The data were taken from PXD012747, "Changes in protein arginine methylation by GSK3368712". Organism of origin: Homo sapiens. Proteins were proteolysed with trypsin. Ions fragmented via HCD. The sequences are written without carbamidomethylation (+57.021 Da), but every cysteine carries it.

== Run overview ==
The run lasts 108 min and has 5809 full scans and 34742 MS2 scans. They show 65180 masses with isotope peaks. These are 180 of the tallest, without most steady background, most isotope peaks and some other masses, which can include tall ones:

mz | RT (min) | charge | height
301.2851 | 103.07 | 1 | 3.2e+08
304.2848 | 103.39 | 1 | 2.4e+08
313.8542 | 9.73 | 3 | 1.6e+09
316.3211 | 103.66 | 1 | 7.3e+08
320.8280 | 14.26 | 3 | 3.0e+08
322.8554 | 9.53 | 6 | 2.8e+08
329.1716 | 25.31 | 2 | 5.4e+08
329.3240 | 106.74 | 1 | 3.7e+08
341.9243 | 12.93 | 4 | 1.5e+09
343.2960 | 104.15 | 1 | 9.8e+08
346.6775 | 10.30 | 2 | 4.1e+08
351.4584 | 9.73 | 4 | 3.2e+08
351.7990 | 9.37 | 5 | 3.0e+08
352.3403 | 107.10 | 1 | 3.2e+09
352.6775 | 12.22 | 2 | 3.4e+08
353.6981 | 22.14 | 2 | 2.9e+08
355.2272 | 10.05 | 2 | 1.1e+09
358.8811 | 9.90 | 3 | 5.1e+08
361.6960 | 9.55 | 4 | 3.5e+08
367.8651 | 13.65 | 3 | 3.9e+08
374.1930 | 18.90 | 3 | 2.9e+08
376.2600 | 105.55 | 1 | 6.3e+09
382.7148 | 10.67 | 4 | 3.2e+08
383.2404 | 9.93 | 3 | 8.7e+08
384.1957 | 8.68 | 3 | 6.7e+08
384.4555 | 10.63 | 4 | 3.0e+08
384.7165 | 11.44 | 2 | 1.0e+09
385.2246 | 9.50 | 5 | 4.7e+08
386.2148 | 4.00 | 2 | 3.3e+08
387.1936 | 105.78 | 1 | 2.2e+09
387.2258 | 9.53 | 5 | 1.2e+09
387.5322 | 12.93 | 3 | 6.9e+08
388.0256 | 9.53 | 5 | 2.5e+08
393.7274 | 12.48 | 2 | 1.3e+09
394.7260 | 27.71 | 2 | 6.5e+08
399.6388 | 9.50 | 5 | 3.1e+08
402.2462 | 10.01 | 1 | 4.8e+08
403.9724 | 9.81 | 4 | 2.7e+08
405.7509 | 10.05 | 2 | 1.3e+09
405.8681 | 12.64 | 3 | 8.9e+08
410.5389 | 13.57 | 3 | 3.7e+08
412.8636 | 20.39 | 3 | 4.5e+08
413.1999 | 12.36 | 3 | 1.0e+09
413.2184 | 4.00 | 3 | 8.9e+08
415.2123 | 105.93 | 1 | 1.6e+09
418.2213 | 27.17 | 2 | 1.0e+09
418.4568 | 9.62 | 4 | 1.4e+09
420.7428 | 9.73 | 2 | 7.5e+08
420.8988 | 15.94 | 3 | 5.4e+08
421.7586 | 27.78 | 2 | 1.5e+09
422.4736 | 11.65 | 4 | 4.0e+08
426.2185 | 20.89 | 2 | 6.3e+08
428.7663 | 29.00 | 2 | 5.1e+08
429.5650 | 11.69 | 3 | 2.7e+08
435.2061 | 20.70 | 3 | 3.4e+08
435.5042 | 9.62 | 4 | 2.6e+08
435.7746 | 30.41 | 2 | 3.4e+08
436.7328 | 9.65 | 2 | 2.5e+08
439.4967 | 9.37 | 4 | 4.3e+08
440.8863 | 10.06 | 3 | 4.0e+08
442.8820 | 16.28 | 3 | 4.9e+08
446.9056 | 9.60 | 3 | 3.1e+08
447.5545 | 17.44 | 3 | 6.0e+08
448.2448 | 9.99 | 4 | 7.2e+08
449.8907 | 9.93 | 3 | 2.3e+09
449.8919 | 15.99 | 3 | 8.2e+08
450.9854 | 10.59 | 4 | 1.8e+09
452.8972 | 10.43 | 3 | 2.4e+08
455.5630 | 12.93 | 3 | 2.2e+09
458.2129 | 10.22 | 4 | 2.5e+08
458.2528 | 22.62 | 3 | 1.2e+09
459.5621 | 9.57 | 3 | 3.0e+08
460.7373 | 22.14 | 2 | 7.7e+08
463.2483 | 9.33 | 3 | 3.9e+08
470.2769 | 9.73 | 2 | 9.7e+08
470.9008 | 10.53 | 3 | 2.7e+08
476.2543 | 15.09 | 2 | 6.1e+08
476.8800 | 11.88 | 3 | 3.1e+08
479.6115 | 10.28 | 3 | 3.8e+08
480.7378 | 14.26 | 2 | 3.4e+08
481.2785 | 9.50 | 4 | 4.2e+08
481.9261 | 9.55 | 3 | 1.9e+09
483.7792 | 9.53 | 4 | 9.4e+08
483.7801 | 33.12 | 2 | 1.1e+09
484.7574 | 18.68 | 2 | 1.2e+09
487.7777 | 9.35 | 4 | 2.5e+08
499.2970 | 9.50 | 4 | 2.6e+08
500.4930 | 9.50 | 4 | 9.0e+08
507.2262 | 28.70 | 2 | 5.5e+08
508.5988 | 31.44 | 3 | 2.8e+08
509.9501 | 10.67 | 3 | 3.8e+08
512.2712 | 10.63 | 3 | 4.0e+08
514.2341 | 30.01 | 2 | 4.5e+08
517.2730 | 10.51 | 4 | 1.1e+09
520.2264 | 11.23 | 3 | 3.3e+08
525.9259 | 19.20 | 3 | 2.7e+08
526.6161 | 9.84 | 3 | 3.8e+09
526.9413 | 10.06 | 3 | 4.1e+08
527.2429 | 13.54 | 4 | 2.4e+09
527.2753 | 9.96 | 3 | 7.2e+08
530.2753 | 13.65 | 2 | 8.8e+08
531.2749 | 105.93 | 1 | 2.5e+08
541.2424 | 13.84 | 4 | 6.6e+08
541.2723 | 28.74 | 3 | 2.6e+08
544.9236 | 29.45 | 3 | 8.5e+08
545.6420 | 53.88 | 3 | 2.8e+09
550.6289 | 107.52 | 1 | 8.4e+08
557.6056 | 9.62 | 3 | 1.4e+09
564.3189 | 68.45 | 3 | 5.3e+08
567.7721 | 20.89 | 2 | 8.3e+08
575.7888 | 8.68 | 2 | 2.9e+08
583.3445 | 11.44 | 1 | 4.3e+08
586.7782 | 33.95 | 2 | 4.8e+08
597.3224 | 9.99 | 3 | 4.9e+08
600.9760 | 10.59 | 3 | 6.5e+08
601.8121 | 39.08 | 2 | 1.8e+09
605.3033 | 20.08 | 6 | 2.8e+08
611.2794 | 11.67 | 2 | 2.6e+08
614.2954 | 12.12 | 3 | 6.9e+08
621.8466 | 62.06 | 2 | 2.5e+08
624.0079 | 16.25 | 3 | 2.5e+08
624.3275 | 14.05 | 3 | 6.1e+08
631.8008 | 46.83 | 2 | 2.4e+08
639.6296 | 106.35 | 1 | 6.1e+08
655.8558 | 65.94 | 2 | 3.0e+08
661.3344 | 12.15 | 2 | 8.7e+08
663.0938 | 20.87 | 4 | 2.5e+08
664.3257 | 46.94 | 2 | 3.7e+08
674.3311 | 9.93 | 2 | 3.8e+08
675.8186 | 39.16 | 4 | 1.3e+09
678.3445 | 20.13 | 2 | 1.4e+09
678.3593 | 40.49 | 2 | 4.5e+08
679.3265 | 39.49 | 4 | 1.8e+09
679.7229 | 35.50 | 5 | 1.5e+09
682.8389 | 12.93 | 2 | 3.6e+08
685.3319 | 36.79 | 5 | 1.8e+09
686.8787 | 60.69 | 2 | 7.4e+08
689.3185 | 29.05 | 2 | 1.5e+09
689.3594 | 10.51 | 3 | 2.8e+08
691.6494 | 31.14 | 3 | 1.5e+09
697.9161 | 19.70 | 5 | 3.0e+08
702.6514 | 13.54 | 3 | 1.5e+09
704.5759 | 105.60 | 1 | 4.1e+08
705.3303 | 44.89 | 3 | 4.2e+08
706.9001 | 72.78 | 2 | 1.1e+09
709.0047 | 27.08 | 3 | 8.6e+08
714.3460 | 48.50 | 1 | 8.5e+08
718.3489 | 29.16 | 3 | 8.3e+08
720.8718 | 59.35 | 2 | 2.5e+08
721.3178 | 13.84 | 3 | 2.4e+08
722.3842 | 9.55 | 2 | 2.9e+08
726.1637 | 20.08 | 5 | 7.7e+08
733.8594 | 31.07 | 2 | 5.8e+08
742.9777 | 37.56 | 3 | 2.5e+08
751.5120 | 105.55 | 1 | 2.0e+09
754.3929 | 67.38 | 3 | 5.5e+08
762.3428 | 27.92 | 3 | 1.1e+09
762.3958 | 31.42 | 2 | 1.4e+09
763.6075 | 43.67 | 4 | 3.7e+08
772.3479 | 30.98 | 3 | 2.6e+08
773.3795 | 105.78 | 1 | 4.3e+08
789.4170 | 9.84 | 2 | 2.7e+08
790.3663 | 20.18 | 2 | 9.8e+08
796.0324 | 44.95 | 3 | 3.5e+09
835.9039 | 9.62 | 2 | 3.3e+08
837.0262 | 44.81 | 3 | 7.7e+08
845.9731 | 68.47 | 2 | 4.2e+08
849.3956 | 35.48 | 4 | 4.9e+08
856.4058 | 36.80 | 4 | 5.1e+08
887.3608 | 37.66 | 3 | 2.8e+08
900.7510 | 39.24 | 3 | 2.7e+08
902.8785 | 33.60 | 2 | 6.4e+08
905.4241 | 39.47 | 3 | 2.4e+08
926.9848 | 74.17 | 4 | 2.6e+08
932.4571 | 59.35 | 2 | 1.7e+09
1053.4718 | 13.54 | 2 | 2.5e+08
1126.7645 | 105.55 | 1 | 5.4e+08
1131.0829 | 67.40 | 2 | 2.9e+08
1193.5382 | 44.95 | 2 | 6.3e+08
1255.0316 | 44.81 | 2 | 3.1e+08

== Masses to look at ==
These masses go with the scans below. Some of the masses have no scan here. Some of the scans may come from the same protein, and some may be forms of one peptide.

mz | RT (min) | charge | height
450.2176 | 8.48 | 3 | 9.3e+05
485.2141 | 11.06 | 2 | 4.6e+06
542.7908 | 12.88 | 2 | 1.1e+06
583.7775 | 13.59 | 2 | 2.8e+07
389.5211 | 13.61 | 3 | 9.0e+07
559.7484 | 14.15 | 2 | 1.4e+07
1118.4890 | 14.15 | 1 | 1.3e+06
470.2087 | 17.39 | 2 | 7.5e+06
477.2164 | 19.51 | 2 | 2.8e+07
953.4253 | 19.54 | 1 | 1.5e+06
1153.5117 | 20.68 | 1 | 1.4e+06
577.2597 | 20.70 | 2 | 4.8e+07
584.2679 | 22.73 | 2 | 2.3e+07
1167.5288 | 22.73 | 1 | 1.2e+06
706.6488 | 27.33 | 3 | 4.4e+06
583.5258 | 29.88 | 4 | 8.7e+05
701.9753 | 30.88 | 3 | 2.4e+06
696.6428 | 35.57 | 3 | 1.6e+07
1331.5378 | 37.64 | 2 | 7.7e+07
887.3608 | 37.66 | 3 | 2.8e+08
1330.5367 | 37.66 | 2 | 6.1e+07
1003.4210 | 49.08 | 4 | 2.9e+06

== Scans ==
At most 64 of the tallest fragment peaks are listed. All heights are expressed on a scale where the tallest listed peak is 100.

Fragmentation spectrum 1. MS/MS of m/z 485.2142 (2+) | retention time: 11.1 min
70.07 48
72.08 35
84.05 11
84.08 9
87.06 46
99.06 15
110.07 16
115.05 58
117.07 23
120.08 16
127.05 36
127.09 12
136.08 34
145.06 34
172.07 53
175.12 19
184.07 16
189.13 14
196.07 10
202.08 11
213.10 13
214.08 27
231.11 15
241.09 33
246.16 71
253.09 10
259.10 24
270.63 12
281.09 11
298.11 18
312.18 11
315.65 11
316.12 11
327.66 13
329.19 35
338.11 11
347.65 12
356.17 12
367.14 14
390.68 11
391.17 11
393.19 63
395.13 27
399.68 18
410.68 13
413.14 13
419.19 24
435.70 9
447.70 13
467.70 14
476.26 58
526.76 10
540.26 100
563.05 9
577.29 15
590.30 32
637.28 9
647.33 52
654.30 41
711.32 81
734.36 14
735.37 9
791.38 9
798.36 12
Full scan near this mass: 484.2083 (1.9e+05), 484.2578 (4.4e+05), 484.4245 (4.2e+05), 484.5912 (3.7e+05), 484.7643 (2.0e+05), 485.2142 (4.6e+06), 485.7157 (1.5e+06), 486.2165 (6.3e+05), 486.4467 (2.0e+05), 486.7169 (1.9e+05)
Possible peptides:
1. GGGSGNFM(ox)GR(me), probability 99%
Fragment assignments: 540.26 = y4; 711.32 = y6; 246.16 = y2; 393.19 = y3; 115.05 = b2; 476.26 = y4-CH4SO; 172.07 = b3; 647.33 = y6-CH4SO; 87.06 = a2; 654.30 = y5; 127.05 = int. GS-H2O; 329.19 = y3-CH4SO; 145.06 = int. GS; 241.09 = b4-H2O; 590.30 = y5-CH4SO; 419.19 = y8-H2O^2; 259.10 = b4; 117.07 = int. GS-CO; 298.11 = b5-H2O; 399.68 = y7^2; 184.07 = int. GGS-H2O; 120.08 = immonium F; 231.11 = a4; 734.36 = y7-CH4SO; 189.13 = y1; 447.70 = y9-H2O^2; 413.14 = b6-NH3; 327.66 = y5^2; 347.65 = y6-NH3^2; 798.36 = y7; 356.17 = y6^2; 391.17 = y7-NH3^2; 202.08 = int. GGS; 390.68 = y7-H2O^2; 316.12 = b5; 637.28 = y5-NH3; 791.38 = y8-CH4SO

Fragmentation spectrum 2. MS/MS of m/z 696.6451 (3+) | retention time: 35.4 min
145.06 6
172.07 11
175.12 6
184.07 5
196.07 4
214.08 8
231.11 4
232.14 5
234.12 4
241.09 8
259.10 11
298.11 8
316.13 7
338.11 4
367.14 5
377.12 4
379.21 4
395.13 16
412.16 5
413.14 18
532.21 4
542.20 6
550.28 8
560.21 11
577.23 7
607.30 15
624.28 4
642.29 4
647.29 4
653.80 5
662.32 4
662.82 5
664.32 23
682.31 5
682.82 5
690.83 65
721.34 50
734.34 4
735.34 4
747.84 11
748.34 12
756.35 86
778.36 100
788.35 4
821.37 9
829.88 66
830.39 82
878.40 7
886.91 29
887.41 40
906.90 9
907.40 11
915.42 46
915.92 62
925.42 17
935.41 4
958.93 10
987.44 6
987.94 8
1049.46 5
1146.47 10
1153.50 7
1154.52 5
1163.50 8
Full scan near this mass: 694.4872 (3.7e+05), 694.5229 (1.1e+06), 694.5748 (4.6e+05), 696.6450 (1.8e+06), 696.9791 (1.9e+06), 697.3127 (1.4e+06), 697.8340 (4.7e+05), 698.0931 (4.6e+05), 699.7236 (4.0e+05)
Relative to scan 1, this peptide measures about 1118.50 Da heavier. The peaks in common include that scan's b3, b4 and b5. Moved by the same mass, divided by the ion's charge: that scan's y5^2 to 886.91 (y18^2 here), y6^2 to 915.42 (y19^2 here), y7^2 to 958.93 (y20^2 here).
Possible peptides:
1. GGGSGNFMGR(me)GGNFGGGGGNFGR, probability 99%
Fragment assignments: 778.36 = y9; 756.35 = y16^2; 830.39 = y17^2 iso1; 829.88 = y17^2; 690.83 = y15^2; 915.92 = y19^2 iso1; 721.34 = y8; 915.42 = y19^2; 887.41 = y18^2 iso1; 886.91 = y18^2; 664.32 = y7; 413.14 = b6-NH3; 925.42 = y10; 607.30 = y6; 748.34 = y16-NH3^2 iso1; 172.07 = b3; 907.40 = y19-NH3^2 iso1; 747.84 = y16-NH3^2; 560.21 = b7-NH3; 259.10 = b4; 958.93 = y20^2; 1146.47 = b13-NH3; 906.90 = y19-NH3^2; 821.37 = y17-NH3^2; 550.28 = y5; 1163.50 = b13; 987.94 = y21^2 iso1; 241.09 = b4-H2O; 298.11 = b5-H2O; 878.40 = y18-NH3^2; 316.13 = b5; 577.23 = b7; 175.12 = y1; 145.06 = int. GS; 987.44 = y21^2; 662.82 = y14^2 iso1; 682.82 = y15-NH3^2 iso1; 1049.46 = b12; 412.16 = b6-H2O; 682.31 = y15-NH3^2; 653.80 = y14-NH3^2; 232.14 = y2; 379.21 = y3; 231.11 = a4; 647.29 = y7-NH3; 935.41 = b10; 662.32 = y14^2

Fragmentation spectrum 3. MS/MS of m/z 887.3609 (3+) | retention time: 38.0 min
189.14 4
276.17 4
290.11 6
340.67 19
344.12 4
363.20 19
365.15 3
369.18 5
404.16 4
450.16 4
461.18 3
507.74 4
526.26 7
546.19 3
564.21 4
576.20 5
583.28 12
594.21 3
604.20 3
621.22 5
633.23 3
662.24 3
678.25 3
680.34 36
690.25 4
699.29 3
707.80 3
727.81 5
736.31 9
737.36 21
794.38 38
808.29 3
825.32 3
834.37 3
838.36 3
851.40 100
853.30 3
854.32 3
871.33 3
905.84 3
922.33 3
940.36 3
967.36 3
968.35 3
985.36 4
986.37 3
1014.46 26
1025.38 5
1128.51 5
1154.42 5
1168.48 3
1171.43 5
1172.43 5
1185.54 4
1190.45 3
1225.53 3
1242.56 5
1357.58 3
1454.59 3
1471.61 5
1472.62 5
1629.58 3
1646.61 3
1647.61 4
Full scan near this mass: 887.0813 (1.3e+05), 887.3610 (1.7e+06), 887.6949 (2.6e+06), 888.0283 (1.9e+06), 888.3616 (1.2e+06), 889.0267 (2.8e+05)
Possible peptides:
1. GSYGGGDGGYNGFGGDGGNYGGGPGYSSR(me), probability 99%
Fragment assignments: 851.40 = y9; 794.38 = y8; 680.34 = y6; 1014.46 = y10; 737.36 = y7; 363.20 = y3; 340.67 = y6^2; 583.28 = y5; 736.31 = y16^2; 526.26 = y4; 290.11 = b3-H2O; 1472.62 = y16 iso1; 369.18 = y7^2; 1471.61 = y16; 576.20 = b7-H2O; 1128.51 = y11; 1172.43 = b13-NH3; 1171.43 = b13-H2O; 507.74 = y10^2; 276.17 = y2; 985.36 = b11; 189.14 = y1; 404.16 = b5-H2O; 690.25 = b9-H2O; 344.12 = int. DGGN; 1647.61 = b19 iso1; 834.37 = y9-NH3; 871.33 = b10; 633.23 = b8-H2O; 365.15 = b4; 1646.61 = b19; 967.36 = b11-H2O; 1357.58 = y14; 594.21 = b7; 838.36 = y18^2; 699.29 = y15-NH3^2; 461.18 = b6-H2O; 707.80 = y15^2; 1454.59 = y16-NH3; 1629.58 = b19-NH3; 1225.53 = y13-NH3

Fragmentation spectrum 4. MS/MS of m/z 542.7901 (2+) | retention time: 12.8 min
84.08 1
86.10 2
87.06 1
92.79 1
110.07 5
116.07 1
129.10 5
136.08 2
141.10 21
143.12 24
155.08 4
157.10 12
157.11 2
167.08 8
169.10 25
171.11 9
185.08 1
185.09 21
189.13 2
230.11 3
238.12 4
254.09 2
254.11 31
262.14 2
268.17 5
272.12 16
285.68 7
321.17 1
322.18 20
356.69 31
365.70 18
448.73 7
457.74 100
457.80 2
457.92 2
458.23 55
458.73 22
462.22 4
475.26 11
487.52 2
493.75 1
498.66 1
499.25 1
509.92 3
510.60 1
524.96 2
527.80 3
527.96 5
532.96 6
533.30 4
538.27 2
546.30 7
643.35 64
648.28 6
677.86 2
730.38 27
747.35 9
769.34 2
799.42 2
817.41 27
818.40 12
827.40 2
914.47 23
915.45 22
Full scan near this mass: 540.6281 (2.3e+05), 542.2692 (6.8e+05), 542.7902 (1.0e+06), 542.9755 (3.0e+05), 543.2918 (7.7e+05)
Possible peptides:
1. AVPSSPAGSAAR(me), probability 99%
Fragment assignments: 457.74 = y10^2; 643.35 = y7; 458.23 = y5-NH3; 254.11 = int. PSS-H2O; 356.69 = y8-H2O^2; 817.41 = y9; 730.38 = y8; 169.10 = int. PA; 143.12 = a2; 914.47 = y10; 185.09 = int. PS; 141.10 = int. PA-CO; 322.18 = y7^2; 365.70 = y8^2; 272.12 = int. PSS; 157.10 = int. PS-CO; 475.26 = y5; 171.11 = b2; 167.08 = int. PS-H2O; 546.30 = y6; 448.73 = y10-H2O^2; 268.17 = b3; 230.11 = int. SAA; 189.13 = y1

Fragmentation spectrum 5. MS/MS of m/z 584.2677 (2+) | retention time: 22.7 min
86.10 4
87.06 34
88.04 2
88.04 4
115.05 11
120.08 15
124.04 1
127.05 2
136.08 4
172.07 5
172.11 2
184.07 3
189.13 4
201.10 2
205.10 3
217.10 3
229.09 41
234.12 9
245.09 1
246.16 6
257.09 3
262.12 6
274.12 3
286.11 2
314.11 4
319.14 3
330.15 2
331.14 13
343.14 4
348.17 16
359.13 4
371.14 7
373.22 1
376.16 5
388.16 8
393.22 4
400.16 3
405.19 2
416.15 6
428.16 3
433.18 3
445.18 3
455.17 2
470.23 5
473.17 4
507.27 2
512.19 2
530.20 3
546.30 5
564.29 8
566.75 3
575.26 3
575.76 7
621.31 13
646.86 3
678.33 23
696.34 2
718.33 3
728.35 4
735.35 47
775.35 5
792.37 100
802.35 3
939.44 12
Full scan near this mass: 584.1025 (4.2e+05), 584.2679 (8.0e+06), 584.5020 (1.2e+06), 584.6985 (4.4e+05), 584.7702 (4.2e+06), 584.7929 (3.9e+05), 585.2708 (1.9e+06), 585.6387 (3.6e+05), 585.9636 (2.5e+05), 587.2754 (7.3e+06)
Possible peptides:
1. GGNFGGGGGNFGR(me), probability 99%
Fragment assignments: 792.37 = y9; 735.35 = y8; 229.09 = b3; 87.06 = a2; 678.33 = y7; 348.17 = a4; 120.08 = immonium F; 621.31 = y6; 939.44 = y10; 115.05 = b2; 234.12 = int. NF-CO; 564.29 = y5; 575.76 = precursor-NH3^2; 246.16 = y2; 416.15 = b5-NH3; 262.12 = int. NF; 376.16 = b4; 775.35 = y9-NH3; 172.07 = int. GN; 470.23 = y10^2; 473.17 = b6-NH3; 359.13 = b4-NH3; 189.13 = y1; 393.22 = y3; 530.20 = b7-NH3; 575.26 = precursor-H2O^2; 205.10 = int. FG; 433.18 = b5; 718.33 = y8-NH3; 319.14 = int. GNF; 172.11 = y1-NH3; 405.19 = a5; 286.11 = int. GGGN; 201.10 = a3; 507.27 = y4

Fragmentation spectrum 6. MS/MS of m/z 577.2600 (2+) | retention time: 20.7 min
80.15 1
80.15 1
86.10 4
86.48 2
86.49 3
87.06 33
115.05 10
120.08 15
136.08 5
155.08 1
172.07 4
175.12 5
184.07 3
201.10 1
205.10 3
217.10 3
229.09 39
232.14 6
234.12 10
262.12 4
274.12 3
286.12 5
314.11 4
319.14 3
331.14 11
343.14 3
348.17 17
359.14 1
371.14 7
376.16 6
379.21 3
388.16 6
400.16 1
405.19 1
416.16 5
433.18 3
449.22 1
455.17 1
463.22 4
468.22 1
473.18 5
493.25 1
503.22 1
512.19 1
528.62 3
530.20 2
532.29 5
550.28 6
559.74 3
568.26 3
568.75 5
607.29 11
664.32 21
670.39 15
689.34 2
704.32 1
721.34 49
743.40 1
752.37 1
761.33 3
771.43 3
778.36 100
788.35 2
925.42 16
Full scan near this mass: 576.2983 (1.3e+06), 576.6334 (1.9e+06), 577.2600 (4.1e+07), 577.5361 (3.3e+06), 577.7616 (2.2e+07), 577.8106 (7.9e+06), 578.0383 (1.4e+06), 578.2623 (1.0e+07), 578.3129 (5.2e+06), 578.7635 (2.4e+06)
Compared with scan 5, this peptide measures about 14.02 Da lighter. The peaks in common include scan 5's b2, b3, b4 and b5. Moved by the same mass: scan 5's y1 to 175.12, y2 to 232.14, y3 to 379.21, y4 to 493.25, y5 to 550.28.
Possible peptides:
1. GGNFGGGGGNFGR, probability 99%
Fragment assignments: 778.36 = y9; 721.34 = y8; 229.09 = b3; 87.06 = a2; 664.32 = y7; 348.17 = a4; 925.42 = y10; 120.08 = immonium F; 607.29 = y6; 115.05 = b2; 234.12 = int. NF-CO; 376.16 = b4; 550.28 = y5; 232.14 = y2; 416.16 = b5-NH3; 473.18 = b6-NH3; 568.75 = precursor-NH3^2; 175.12 = y1; 286.12 = int. GGGN; 262.12 = int. NF; 172.07 = int. GN; 463.22 = y10^2; 568.26 = precursor-H2O^2; 379.21 = y3; 761.33 = y9-NH3; 205.10 = int. FG; 433.18 = b5; 319.14 = int. GNF; 530.20 = b7-NH3; 201.10 = a3; 704.32 = y8-NH3; 493.25 = y4; 405.19 = a5; 359.14 = b4-NH3

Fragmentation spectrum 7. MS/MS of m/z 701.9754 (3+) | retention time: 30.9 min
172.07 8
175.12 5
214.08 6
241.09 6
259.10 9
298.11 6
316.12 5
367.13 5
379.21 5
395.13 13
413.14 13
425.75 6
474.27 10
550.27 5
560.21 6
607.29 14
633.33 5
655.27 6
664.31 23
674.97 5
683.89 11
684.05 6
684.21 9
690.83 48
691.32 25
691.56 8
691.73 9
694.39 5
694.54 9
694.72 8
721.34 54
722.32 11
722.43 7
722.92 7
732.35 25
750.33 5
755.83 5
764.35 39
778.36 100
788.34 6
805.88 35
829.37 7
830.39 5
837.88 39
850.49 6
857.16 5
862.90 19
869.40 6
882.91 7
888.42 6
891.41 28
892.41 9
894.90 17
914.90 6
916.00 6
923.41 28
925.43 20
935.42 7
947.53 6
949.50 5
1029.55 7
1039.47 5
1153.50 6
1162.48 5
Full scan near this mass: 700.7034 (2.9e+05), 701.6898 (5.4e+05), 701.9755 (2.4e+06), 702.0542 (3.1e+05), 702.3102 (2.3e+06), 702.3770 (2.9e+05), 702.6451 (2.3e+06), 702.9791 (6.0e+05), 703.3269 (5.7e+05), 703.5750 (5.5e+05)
Against scan 2, this peptide measures about 15.99 Da heavier. The peaks in common include that scan's y3, y5, y6, y7, y8, y9, y10 and y15^2. Moved by the same mass, divided by the ion's charge: scan 2's y16^2 to 764.35, y17^2 to 837.88, y18^2 to 894.90, y19^2 to 923.41.
Possible peptides:
1. GGGSGNFM(ox)GR(me)GGNFGGGGGNFGR, probability 99%
Fragment assignments: 778.36 = y9; 721.34 = y8; 690.83 = y15^2; 764.35 = y16^2; 837.88 = y17^2; 805.88 = y17-CH4SO^2; 891.41 = y19-CH4SO^2; 923.41 = y19^2; 732.35 = y16-CH4SO^2; 664.31 = y7; 925.43 = y10; 862.90 = y18-CH4SO^2; 894.90 = y18^2; 607.29 = y6; 413.14 = b6-NH3; 259.10 = b4; 172.07 = b3; 829.37 = y17-NH3^2; 298.11 = b5-H2O; 560.21 = b7-NH3; 241.09 = b4-H2O; 914.90 = y19-NH3^2; 655.27 = b14-NH3^2; 175.12 = y1; 755.83 = y16-NH3^2; 550.27 = y5; 1162.48 = b13-NH3; 1039.47 = y11; 316.12 = b5; 379.21 = y3

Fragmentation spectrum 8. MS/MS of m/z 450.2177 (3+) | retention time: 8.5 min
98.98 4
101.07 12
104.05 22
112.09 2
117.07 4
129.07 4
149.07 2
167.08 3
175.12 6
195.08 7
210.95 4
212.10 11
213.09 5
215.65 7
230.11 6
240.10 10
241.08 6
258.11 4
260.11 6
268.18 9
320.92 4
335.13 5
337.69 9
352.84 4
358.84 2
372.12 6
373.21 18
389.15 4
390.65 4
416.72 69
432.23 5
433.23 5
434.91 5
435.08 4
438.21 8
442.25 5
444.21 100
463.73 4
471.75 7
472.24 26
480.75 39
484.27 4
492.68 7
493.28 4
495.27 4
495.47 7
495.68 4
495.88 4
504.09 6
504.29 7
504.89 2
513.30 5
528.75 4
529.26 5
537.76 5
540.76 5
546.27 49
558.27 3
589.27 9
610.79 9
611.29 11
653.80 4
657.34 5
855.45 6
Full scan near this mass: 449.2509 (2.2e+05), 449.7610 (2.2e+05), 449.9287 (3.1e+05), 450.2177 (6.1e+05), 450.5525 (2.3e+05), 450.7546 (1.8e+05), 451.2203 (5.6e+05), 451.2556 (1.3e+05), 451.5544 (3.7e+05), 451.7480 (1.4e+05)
Possible peptides:
1. QEMQSAGSQR(me)GR, probability 98%
Fragment assignments: 444.21 = precursor-H2O^3; 416.72 = y8^2; 546.27 = y10^2; 480.75 = y9^2; 472.24 = y9-NH3^2; 104.05 = immonium M; 373.21 = y7^2; 101.07 = a1; 611.29 = y11^2 iso1; 240.10 = b2-H2O; 337.69 = y6^2; 610.79 = y11^2; 471.75 = y9-H2O^2; 175.12 = y1; 241.08 = b2-NH3; 372.12 = b3-NH3; 230.11 = a2; 260.11 = int. MQ; 537.76 = y10-NH3^2; 657.34 = y6-NH3; 129.07 = int. AG; 258.11 = b2; 389.15 = b3; 112.09 = immonium R-NH3

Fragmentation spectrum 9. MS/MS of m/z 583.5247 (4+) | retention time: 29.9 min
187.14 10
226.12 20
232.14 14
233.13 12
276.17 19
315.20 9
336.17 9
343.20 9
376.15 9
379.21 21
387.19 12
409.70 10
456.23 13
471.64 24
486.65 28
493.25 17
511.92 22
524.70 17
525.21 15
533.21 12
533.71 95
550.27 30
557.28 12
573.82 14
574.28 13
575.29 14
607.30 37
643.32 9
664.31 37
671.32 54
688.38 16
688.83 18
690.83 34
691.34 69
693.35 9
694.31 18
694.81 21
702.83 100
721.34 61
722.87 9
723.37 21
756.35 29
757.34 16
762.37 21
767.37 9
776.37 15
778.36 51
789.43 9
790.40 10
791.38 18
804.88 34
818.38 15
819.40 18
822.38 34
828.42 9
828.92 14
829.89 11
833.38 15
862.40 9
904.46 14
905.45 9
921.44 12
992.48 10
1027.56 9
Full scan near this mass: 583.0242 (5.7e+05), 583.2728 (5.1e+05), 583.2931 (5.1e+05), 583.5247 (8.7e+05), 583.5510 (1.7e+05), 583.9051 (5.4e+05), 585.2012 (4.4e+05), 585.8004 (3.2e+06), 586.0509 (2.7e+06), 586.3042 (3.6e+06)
Possible peptides:
1. GR(me2)GGGSGNFM(ox)GRGGNFGGGGGNFGR, probability 35%
2. another sequence or form, probability 65%
Fragment assignments: 721.34 = y8; 671.32 = b8; 778.36 = y9; 607.30 = y6; 664.31 = y7; 550.27 = y5; 379.21 = y3; 694.81 = b15-H2O^2; 493.25 = y4; 757.34 = y16^2; 818.38 = b9; 232.14 = y2; 557.28 = b7; 409.70 = b9^2; 790.40 = a9; 336.17 = b8^2

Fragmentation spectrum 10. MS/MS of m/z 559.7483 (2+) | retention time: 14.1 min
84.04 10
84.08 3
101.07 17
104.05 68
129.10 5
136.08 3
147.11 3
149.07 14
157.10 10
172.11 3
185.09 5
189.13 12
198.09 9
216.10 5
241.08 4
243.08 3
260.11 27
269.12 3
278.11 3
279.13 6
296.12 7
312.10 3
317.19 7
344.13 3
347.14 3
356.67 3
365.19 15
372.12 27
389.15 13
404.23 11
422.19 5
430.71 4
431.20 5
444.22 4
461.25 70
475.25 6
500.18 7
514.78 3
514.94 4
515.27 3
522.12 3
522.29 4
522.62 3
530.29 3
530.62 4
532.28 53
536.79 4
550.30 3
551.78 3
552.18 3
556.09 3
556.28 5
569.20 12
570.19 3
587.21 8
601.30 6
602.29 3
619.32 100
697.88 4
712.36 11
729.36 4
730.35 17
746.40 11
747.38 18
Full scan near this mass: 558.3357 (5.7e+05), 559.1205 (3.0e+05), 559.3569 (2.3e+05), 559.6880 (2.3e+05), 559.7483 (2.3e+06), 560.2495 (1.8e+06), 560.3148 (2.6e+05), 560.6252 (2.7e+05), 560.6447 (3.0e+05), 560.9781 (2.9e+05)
Possible peptides:
1. (pyro)-QEMQSAGSQR(me), probability 99%
Fragment assignments: 619.32 = y6; 461.25 = y4; 104.05 = immonium M; 532.28 = y5; 260.11 = int. MQ; 372.12 = b3; 747.38 = y7; 101.07 = immonium Q; 730.35 = y7-NH3; 365.19 = y7-H2O^2; 389.15 = int. EMQ; 189.13 = y1; 569.20 = b5-H2O; 404.23 = y3; 84.04 = a1; 198.09 = int. QS-H2O; 587.21 = b5; 317.19 = y2; 500.18 = b4; 601.30 = y6-H2O; 431.20 = y8-NH3^2; 216.10 = int. QS; 729.36 = y7-H2O; 241.08 = b2; 444.22 = y4-NH3; 430.71 = y8-H2O^2; 172.11 = y1-NH3; 570.19 = b5-NH3; 602.29 = y6-NH3; 344.13 = a3; 347.14 = int. MQS

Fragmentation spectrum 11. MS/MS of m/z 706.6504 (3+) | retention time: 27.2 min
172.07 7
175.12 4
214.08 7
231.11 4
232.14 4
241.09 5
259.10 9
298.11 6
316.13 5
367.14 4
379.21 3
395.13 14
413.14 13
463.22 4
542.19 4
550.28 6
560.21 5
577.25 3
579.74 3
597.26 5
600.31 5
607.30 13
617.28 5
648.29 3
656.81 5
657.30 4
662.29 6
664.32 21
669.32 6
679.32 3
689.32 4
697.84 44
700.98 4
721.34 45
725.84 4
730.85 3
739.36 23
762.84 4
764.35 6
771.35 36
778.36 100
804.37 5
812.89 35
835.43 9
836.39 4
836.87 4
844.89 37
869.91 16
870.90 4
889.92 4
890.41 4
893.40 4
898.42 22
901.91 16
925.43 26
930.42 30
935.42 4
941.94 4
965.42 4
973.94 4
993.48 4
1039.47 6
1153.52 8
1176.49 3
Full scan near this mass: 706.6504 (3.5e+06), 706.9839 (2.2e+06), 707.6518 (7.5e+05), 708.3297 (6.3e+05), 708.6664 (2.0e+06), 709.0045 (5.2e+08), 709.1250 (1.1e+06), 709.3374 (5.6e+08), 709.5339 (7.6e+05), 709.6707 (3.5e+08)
Compared with scan 7, the neutral mass is about 14.02 Da heavier. Recurring here: that scan's y3, y5, y6, y7, y8, y9, y10 and y11. Shifted by that mass, divided by the ion's charge: that scan's y15^2 to 697.84, y16^2 to 771.35, y17^2 to 844.89, y18^2 to 901.91, y19^2 to 930.42.
Possible peptides:
1. GGGSGNFM(ox)GR(me2)GGNFGGGGGNFGR, probability 90%
Fragment assignments: 778.36 = y9; 721.34 = y8; 697.84 = y15^2; 844.89 = y17^2; 771.35 = y16^2; 812.89 = y17-CH4SO^2; 930.42 = y19^2; 925.43 = y10; 739.36 = y16-CH4SO^2; 898.42 = y19-CH4SO^2; 664.32 = y7; 901.91 = y18^2; 869.91 = y18-CH4SO^2; 607.30 = y6; 413.14 = b6-NH3; 259.10 = b4; 1153.52 = y13; 172.07 = b3; 298.11 = b5-H2O; 1039.47 = y11; 550.28 = y5; 669.32 = y14^2; 241.09 = b4-H2O; 597.26 = b13^2; 560.21 = b7-NH3; 316.13 = b5; 762.84 = y16-NH3^2; 175.12 = y1; 700.98 = precursor-NH3^3; 231.11 = a4; 893.40 = y18-NH3^2; 941.94 = y20-CH4SO^2; 232.14 = y2; 973.94 = y20^2; 463.22 = y10^2; 965.42 = b10; 689.32 = y15-NH3^2; 1176.49 = b13-NH3; 379.21 = y3

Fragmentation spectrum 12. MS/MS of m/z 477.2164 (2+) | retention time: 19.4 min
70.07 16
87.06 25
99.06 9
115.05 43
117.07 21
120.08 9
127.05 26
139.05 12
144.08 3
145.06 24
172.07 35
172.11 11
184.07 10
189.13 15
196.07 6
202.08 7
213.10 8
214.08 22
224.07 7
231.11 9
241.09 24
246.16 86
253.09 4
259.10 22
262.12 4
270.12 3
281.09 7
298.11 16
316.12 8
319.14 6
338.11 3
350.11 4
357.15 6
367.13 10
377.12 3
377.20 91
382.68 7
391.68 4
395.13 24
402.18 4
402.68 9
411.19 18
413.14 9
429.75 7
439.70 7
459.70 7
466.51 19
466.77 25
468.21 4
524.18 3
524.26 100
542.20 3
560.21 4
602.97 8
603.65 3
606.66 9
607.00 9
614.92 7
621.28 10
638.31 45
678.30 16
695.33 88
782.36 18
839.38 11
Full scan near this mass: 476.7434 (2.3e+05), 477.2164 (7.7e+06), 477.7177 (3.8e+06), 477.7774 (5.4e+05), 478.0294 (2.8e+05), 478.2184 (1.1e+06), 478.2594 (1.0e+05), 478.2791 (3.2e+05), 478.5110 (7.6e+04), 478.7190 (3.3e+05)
Compared with scan 1, this peptide measures about 16.00 Da lighter. The peaks in common include scan 1's b2, b3, b4, b5, y1 and y2. Moved by the same mass: scan 1's y3 to 377.20, y4 to 524.26, y5 to 638.31, y6 to 695.33, y7 to 782.36.
Possible peptides:
1. GGGSGNFMGR(me), probability 99%
Fragment assignments: 524.26 = y4; 377.20 = y3; 695.33 = y6; 246.16 = y2; 638.31 = y5; 115.05 = b2; 172.07 = b3; 127.05 = int. GS-H2O; 87.06 = a2; 145.06 = int. GS; 241.09 = b4-H2O; 259.10 = b4; 117.07 = int. GS-CO; 411.19 = y8-H2O^2; 782.36 = y7; 298.11 = b5-H2O; 678.30 = y6-NH3; 189.13 = y1; 839.38 = y8; 172.11 = y1-NH3; 621.28 = y5-NH3; 184.07 = int. GGS-H2O; 413.14 = b6-NH3; 231.11 = a4; 120.08 = immonium F; 316.12 = b5; 202.08 = int. GGS; 382.68 = y7-H2O^2; 439.70 = y9-H2O^2; 319.14 = int. GNF; 262.12 = int. NF; 468.21 = precursor-H2O^2; 560.21 = b7-NH3; 391.68 = y7^2; 144.08 = a3

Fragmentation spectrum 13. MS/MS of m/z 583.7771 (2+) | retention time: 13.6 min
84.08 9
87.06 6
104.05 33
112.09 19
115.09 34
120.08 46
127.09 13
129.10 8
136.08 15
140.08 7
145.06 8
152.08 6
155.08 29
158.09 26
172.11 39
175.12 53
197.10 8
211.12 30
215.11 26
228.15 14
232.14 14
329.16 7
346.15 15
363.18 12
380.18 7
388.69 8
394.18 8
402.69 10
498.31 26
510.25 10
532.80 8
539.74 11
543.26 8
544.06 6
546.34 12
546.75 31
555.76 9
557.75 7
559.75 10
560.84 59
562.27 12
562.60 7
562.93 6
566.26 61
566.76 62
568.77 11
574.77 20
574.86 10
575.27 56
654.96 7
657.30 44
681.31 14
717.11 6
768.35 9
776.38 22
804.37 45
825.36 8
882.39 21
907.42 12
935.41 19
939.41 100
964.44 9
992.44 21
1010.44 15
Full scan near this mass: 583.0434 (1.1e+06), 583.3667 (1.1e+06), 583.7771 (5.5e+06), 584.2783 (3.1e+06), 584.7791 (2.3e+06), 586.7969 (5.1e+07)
Possible peptides:
1. GR(me)GGGSGNFMGR, probability 99%
Fragment assignments: 939.41 = y10; 575.27 = precursor-NH3^2; 175.12 = y1; 120.08 = immonium F; 804.37 = b9; 657.30 = b8; 104.05 = immonium M; 546.75 = y11-NH3^2; 211.12 = b2-NH3; 215.11 = y2-NH3; 158.09 = y1-NH3; 776.38 = a9; 882.39 = y9; 992.44 = b11; 574.77 = precursor-H2O^2; 112.09 = immonium R-NH3; 935.41 = b10; 346.15 = y3-NH3; 228.15 = b2; 681.31 = y6; 232.14 = y2; 907.42 = a10; 363.18 = y3; 510.25 = y4; 402.69 = b9^2; 964.44 = a11; 768.35 = y7; 394.18 = b9-NH3^2; 145.06 = int. GS; 825.36 = y8; 543.26 = b7; 329.16 = b8^2; 87.06 = immonium N

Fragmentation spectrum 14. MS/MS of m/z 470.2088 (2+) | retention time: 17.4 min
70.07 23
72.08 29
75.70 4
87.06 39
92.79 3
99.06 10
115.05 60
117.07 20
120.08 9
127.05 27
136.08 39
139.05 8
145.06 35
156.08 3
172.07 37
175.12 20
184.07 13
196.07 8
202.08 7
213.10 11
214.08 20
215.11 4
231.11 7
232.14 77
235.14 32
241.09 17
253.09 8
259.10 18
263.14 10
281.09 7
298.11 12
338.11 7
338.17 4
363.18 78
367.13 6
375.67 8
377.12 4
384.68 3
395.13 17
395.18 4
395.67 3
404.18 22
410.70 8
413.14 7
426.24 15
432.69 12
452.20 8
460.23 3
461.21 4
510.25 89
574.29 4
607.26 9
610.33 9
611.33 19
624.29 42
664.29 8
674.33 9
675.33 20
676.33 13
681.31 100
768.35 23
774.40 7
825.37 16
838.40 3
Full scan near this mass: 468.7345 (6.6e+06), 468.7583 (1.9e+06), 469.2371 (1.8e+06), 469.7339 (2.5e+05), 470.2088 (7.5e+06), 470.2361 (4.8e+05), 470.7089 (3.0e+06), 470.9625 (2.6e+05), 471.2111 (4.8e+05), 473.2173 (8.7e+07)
Against scan 12, this peptide measures about 14.02 Da lighter. Shared peaks include scan 12's b2, b3 and b4. Shifted by that mass: scan 12's y1 to 175.12, y2 to 232.14, y3 to 363.18, y4 to 510.25, y5 to 624.29.
Possible peptides:
1. GGGSGNFMGR, probability 99%
Fragment assignments: 681.31 = y6; 510.25 = y4; 363.18 = y3; 232.14 = y2; 115.05 = b2; 624.29 = y5; 87.06 = a2; 172.07 = b3; 145.06 = int. GS; 127.05 = int. GS-H2O; 768.35 = y7; 404.18 = y8-H2O^2; 175.12 = y1; 117.07 = int. GS-CO; 259.10 = b4; 241.09 = b4-H2O; 825.37 = y8; 184.07 = int. GGS-H2O; 432.69 = y9-H2O^2; 298.11 = b5-H2O; 120.08 = immonium F; 607.26 = y5-NH3; 664.29 = y6-NH3; 375.67 = y7-H2O^2; 231.11 = a4; 413.14 = b6-NH3; 202.08 = int. GGS; 215.11 = y2-NH3; 461.21 = precursor-H2O^2; 384.68 = y7^2

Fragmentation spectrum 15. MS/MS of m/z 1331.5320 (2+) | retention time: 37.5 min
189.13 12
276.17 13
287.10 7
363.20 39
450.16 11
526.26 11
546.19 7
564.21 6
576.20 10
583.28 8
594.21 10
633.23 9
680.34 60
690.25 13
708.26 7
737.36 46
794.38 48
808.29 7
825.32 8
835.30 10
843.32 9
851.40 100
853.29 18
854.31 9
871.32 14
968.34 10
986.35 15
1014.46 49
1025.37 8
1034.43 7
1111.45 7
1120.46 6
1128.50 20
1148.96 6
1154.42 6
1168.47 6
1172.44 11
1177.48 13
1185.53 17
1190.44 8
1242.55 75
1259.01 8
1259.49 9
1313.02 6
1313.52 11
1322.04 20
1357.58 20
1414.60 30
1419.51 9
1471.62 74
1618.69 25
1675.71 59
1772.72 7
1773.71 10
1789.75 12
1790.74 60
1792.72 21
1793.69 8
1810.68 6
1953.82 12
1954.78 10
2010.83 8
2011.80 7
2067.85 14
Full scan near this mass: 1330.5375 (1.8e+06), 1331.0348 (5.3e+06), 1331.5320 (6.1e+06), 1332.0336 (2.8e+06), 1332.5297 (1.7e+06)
Possible peptides:
1. GSYGGGDGGYNGFGGDGGNYGGGP(ox)GYSSR, probability 30%
2. another sequence or form, probability 70%
Fragment assignments: 871.32 = b10; 690.25 = b9-H2O; 1172.44 = b13-NH3; 594.21 = b7; 576.20 = b7-H2O; 1773.71 = y19-H2O; 968.34 = b11-NH3; 1954.78 = y20; 633.23 = b8-H2O; 843.32 = a10; 1259.49 = y27^2; 1025.37 = b12-NH3; 708.26 = b9; 2011.80 = y21

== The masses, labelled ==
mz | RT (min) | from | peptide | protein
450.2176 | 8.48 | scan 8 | QEMQSAGSQR(me)GR | HNRNPA3
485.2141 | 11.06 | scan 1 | GGGSGNFM(ox)GR(me) | HNRNPA3
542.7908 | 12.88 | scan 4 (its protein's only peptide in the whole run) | AVPSSPAGSAAR(me) | CCDC117 (rests on one peptide)
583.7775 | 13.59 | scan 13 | GR(me)GGGSGNFMGR | HNRNPA3
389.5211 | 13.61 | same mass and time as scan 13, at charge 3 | GR(me)GGGSGNFMGR | HNRNPA3
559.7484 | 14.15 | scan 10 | (pyro)-QEMQSAGSQR(me) | HNRNPA3
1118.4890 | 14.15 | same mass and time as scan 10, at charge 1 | (pyro)-QEMQSAGSQR(me) | HNRNPA3
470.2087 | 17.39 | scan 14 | GGGSGNFMGR | HNRNPA3
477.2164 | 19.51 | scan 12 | GGGSGNFMGR(me) | HNRNPA3
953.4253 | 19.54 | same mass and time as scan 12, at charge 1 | GGGSGNFMGR(me) | HNRNPA3
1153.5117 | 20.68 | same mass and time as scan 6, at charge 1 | GGNFGGGGGNFGR | HNRNPA3
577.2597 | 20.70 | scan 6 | GGNFGGGGGNFGR | HNRNPA3
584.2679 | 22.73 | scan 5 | GGNFGGGGGNFGR(me) | HNRNPA3
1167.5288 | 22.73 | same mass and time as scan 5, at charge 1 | GGNFGGGGGNFGR(me) | HNRNPA3
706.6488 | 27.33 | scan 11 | GGGSGNFM(ox)GR(me2)GGNFGGGGGNFGR | HNRNPA3
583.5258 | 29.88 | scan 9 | GR(me2)GGGSGNFM(ox)GRGGNFGGGGGNFGR (only a guess) | HNRNPA3, if the peptide is right
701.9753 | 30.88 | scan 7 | GGGSGNFM(ox)GR(me)GGNFGGGGGNFGR | HNRNPA3
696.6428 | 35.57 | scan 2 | GGGSGNFMGR(me)GGNFGGGGGNFGR | HNRNPA3
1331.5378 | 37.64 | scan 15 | GSYGGGDGGYNGFGGDGGNYGGGP(ox)GYSSR (only a guess) | HNRNPA3, if the peptide is right
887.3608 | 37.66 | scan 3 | GSYGGGDGGYNGFGGDGGNYGGGPGYSSR(me) | HNRNPA3
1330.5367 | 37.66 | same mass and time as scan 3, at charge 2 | GSYGGGDGGYNGFGGDGGNYGGGPGYSSR(me) | HNRNPA3
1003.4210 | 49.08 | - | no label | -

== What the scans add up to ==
- Scans 1, 2, 3, 5, 6, 7, 8, 10, 11, 12, 13 and 14: 7 peptides of Heterogeneous nuclear ribonucleoprotein A3 (HNRNPA3, P51991). These scans cover residues 205-239 and 258-286 of its 378 residues. Scans 9 and 15 may belong here too.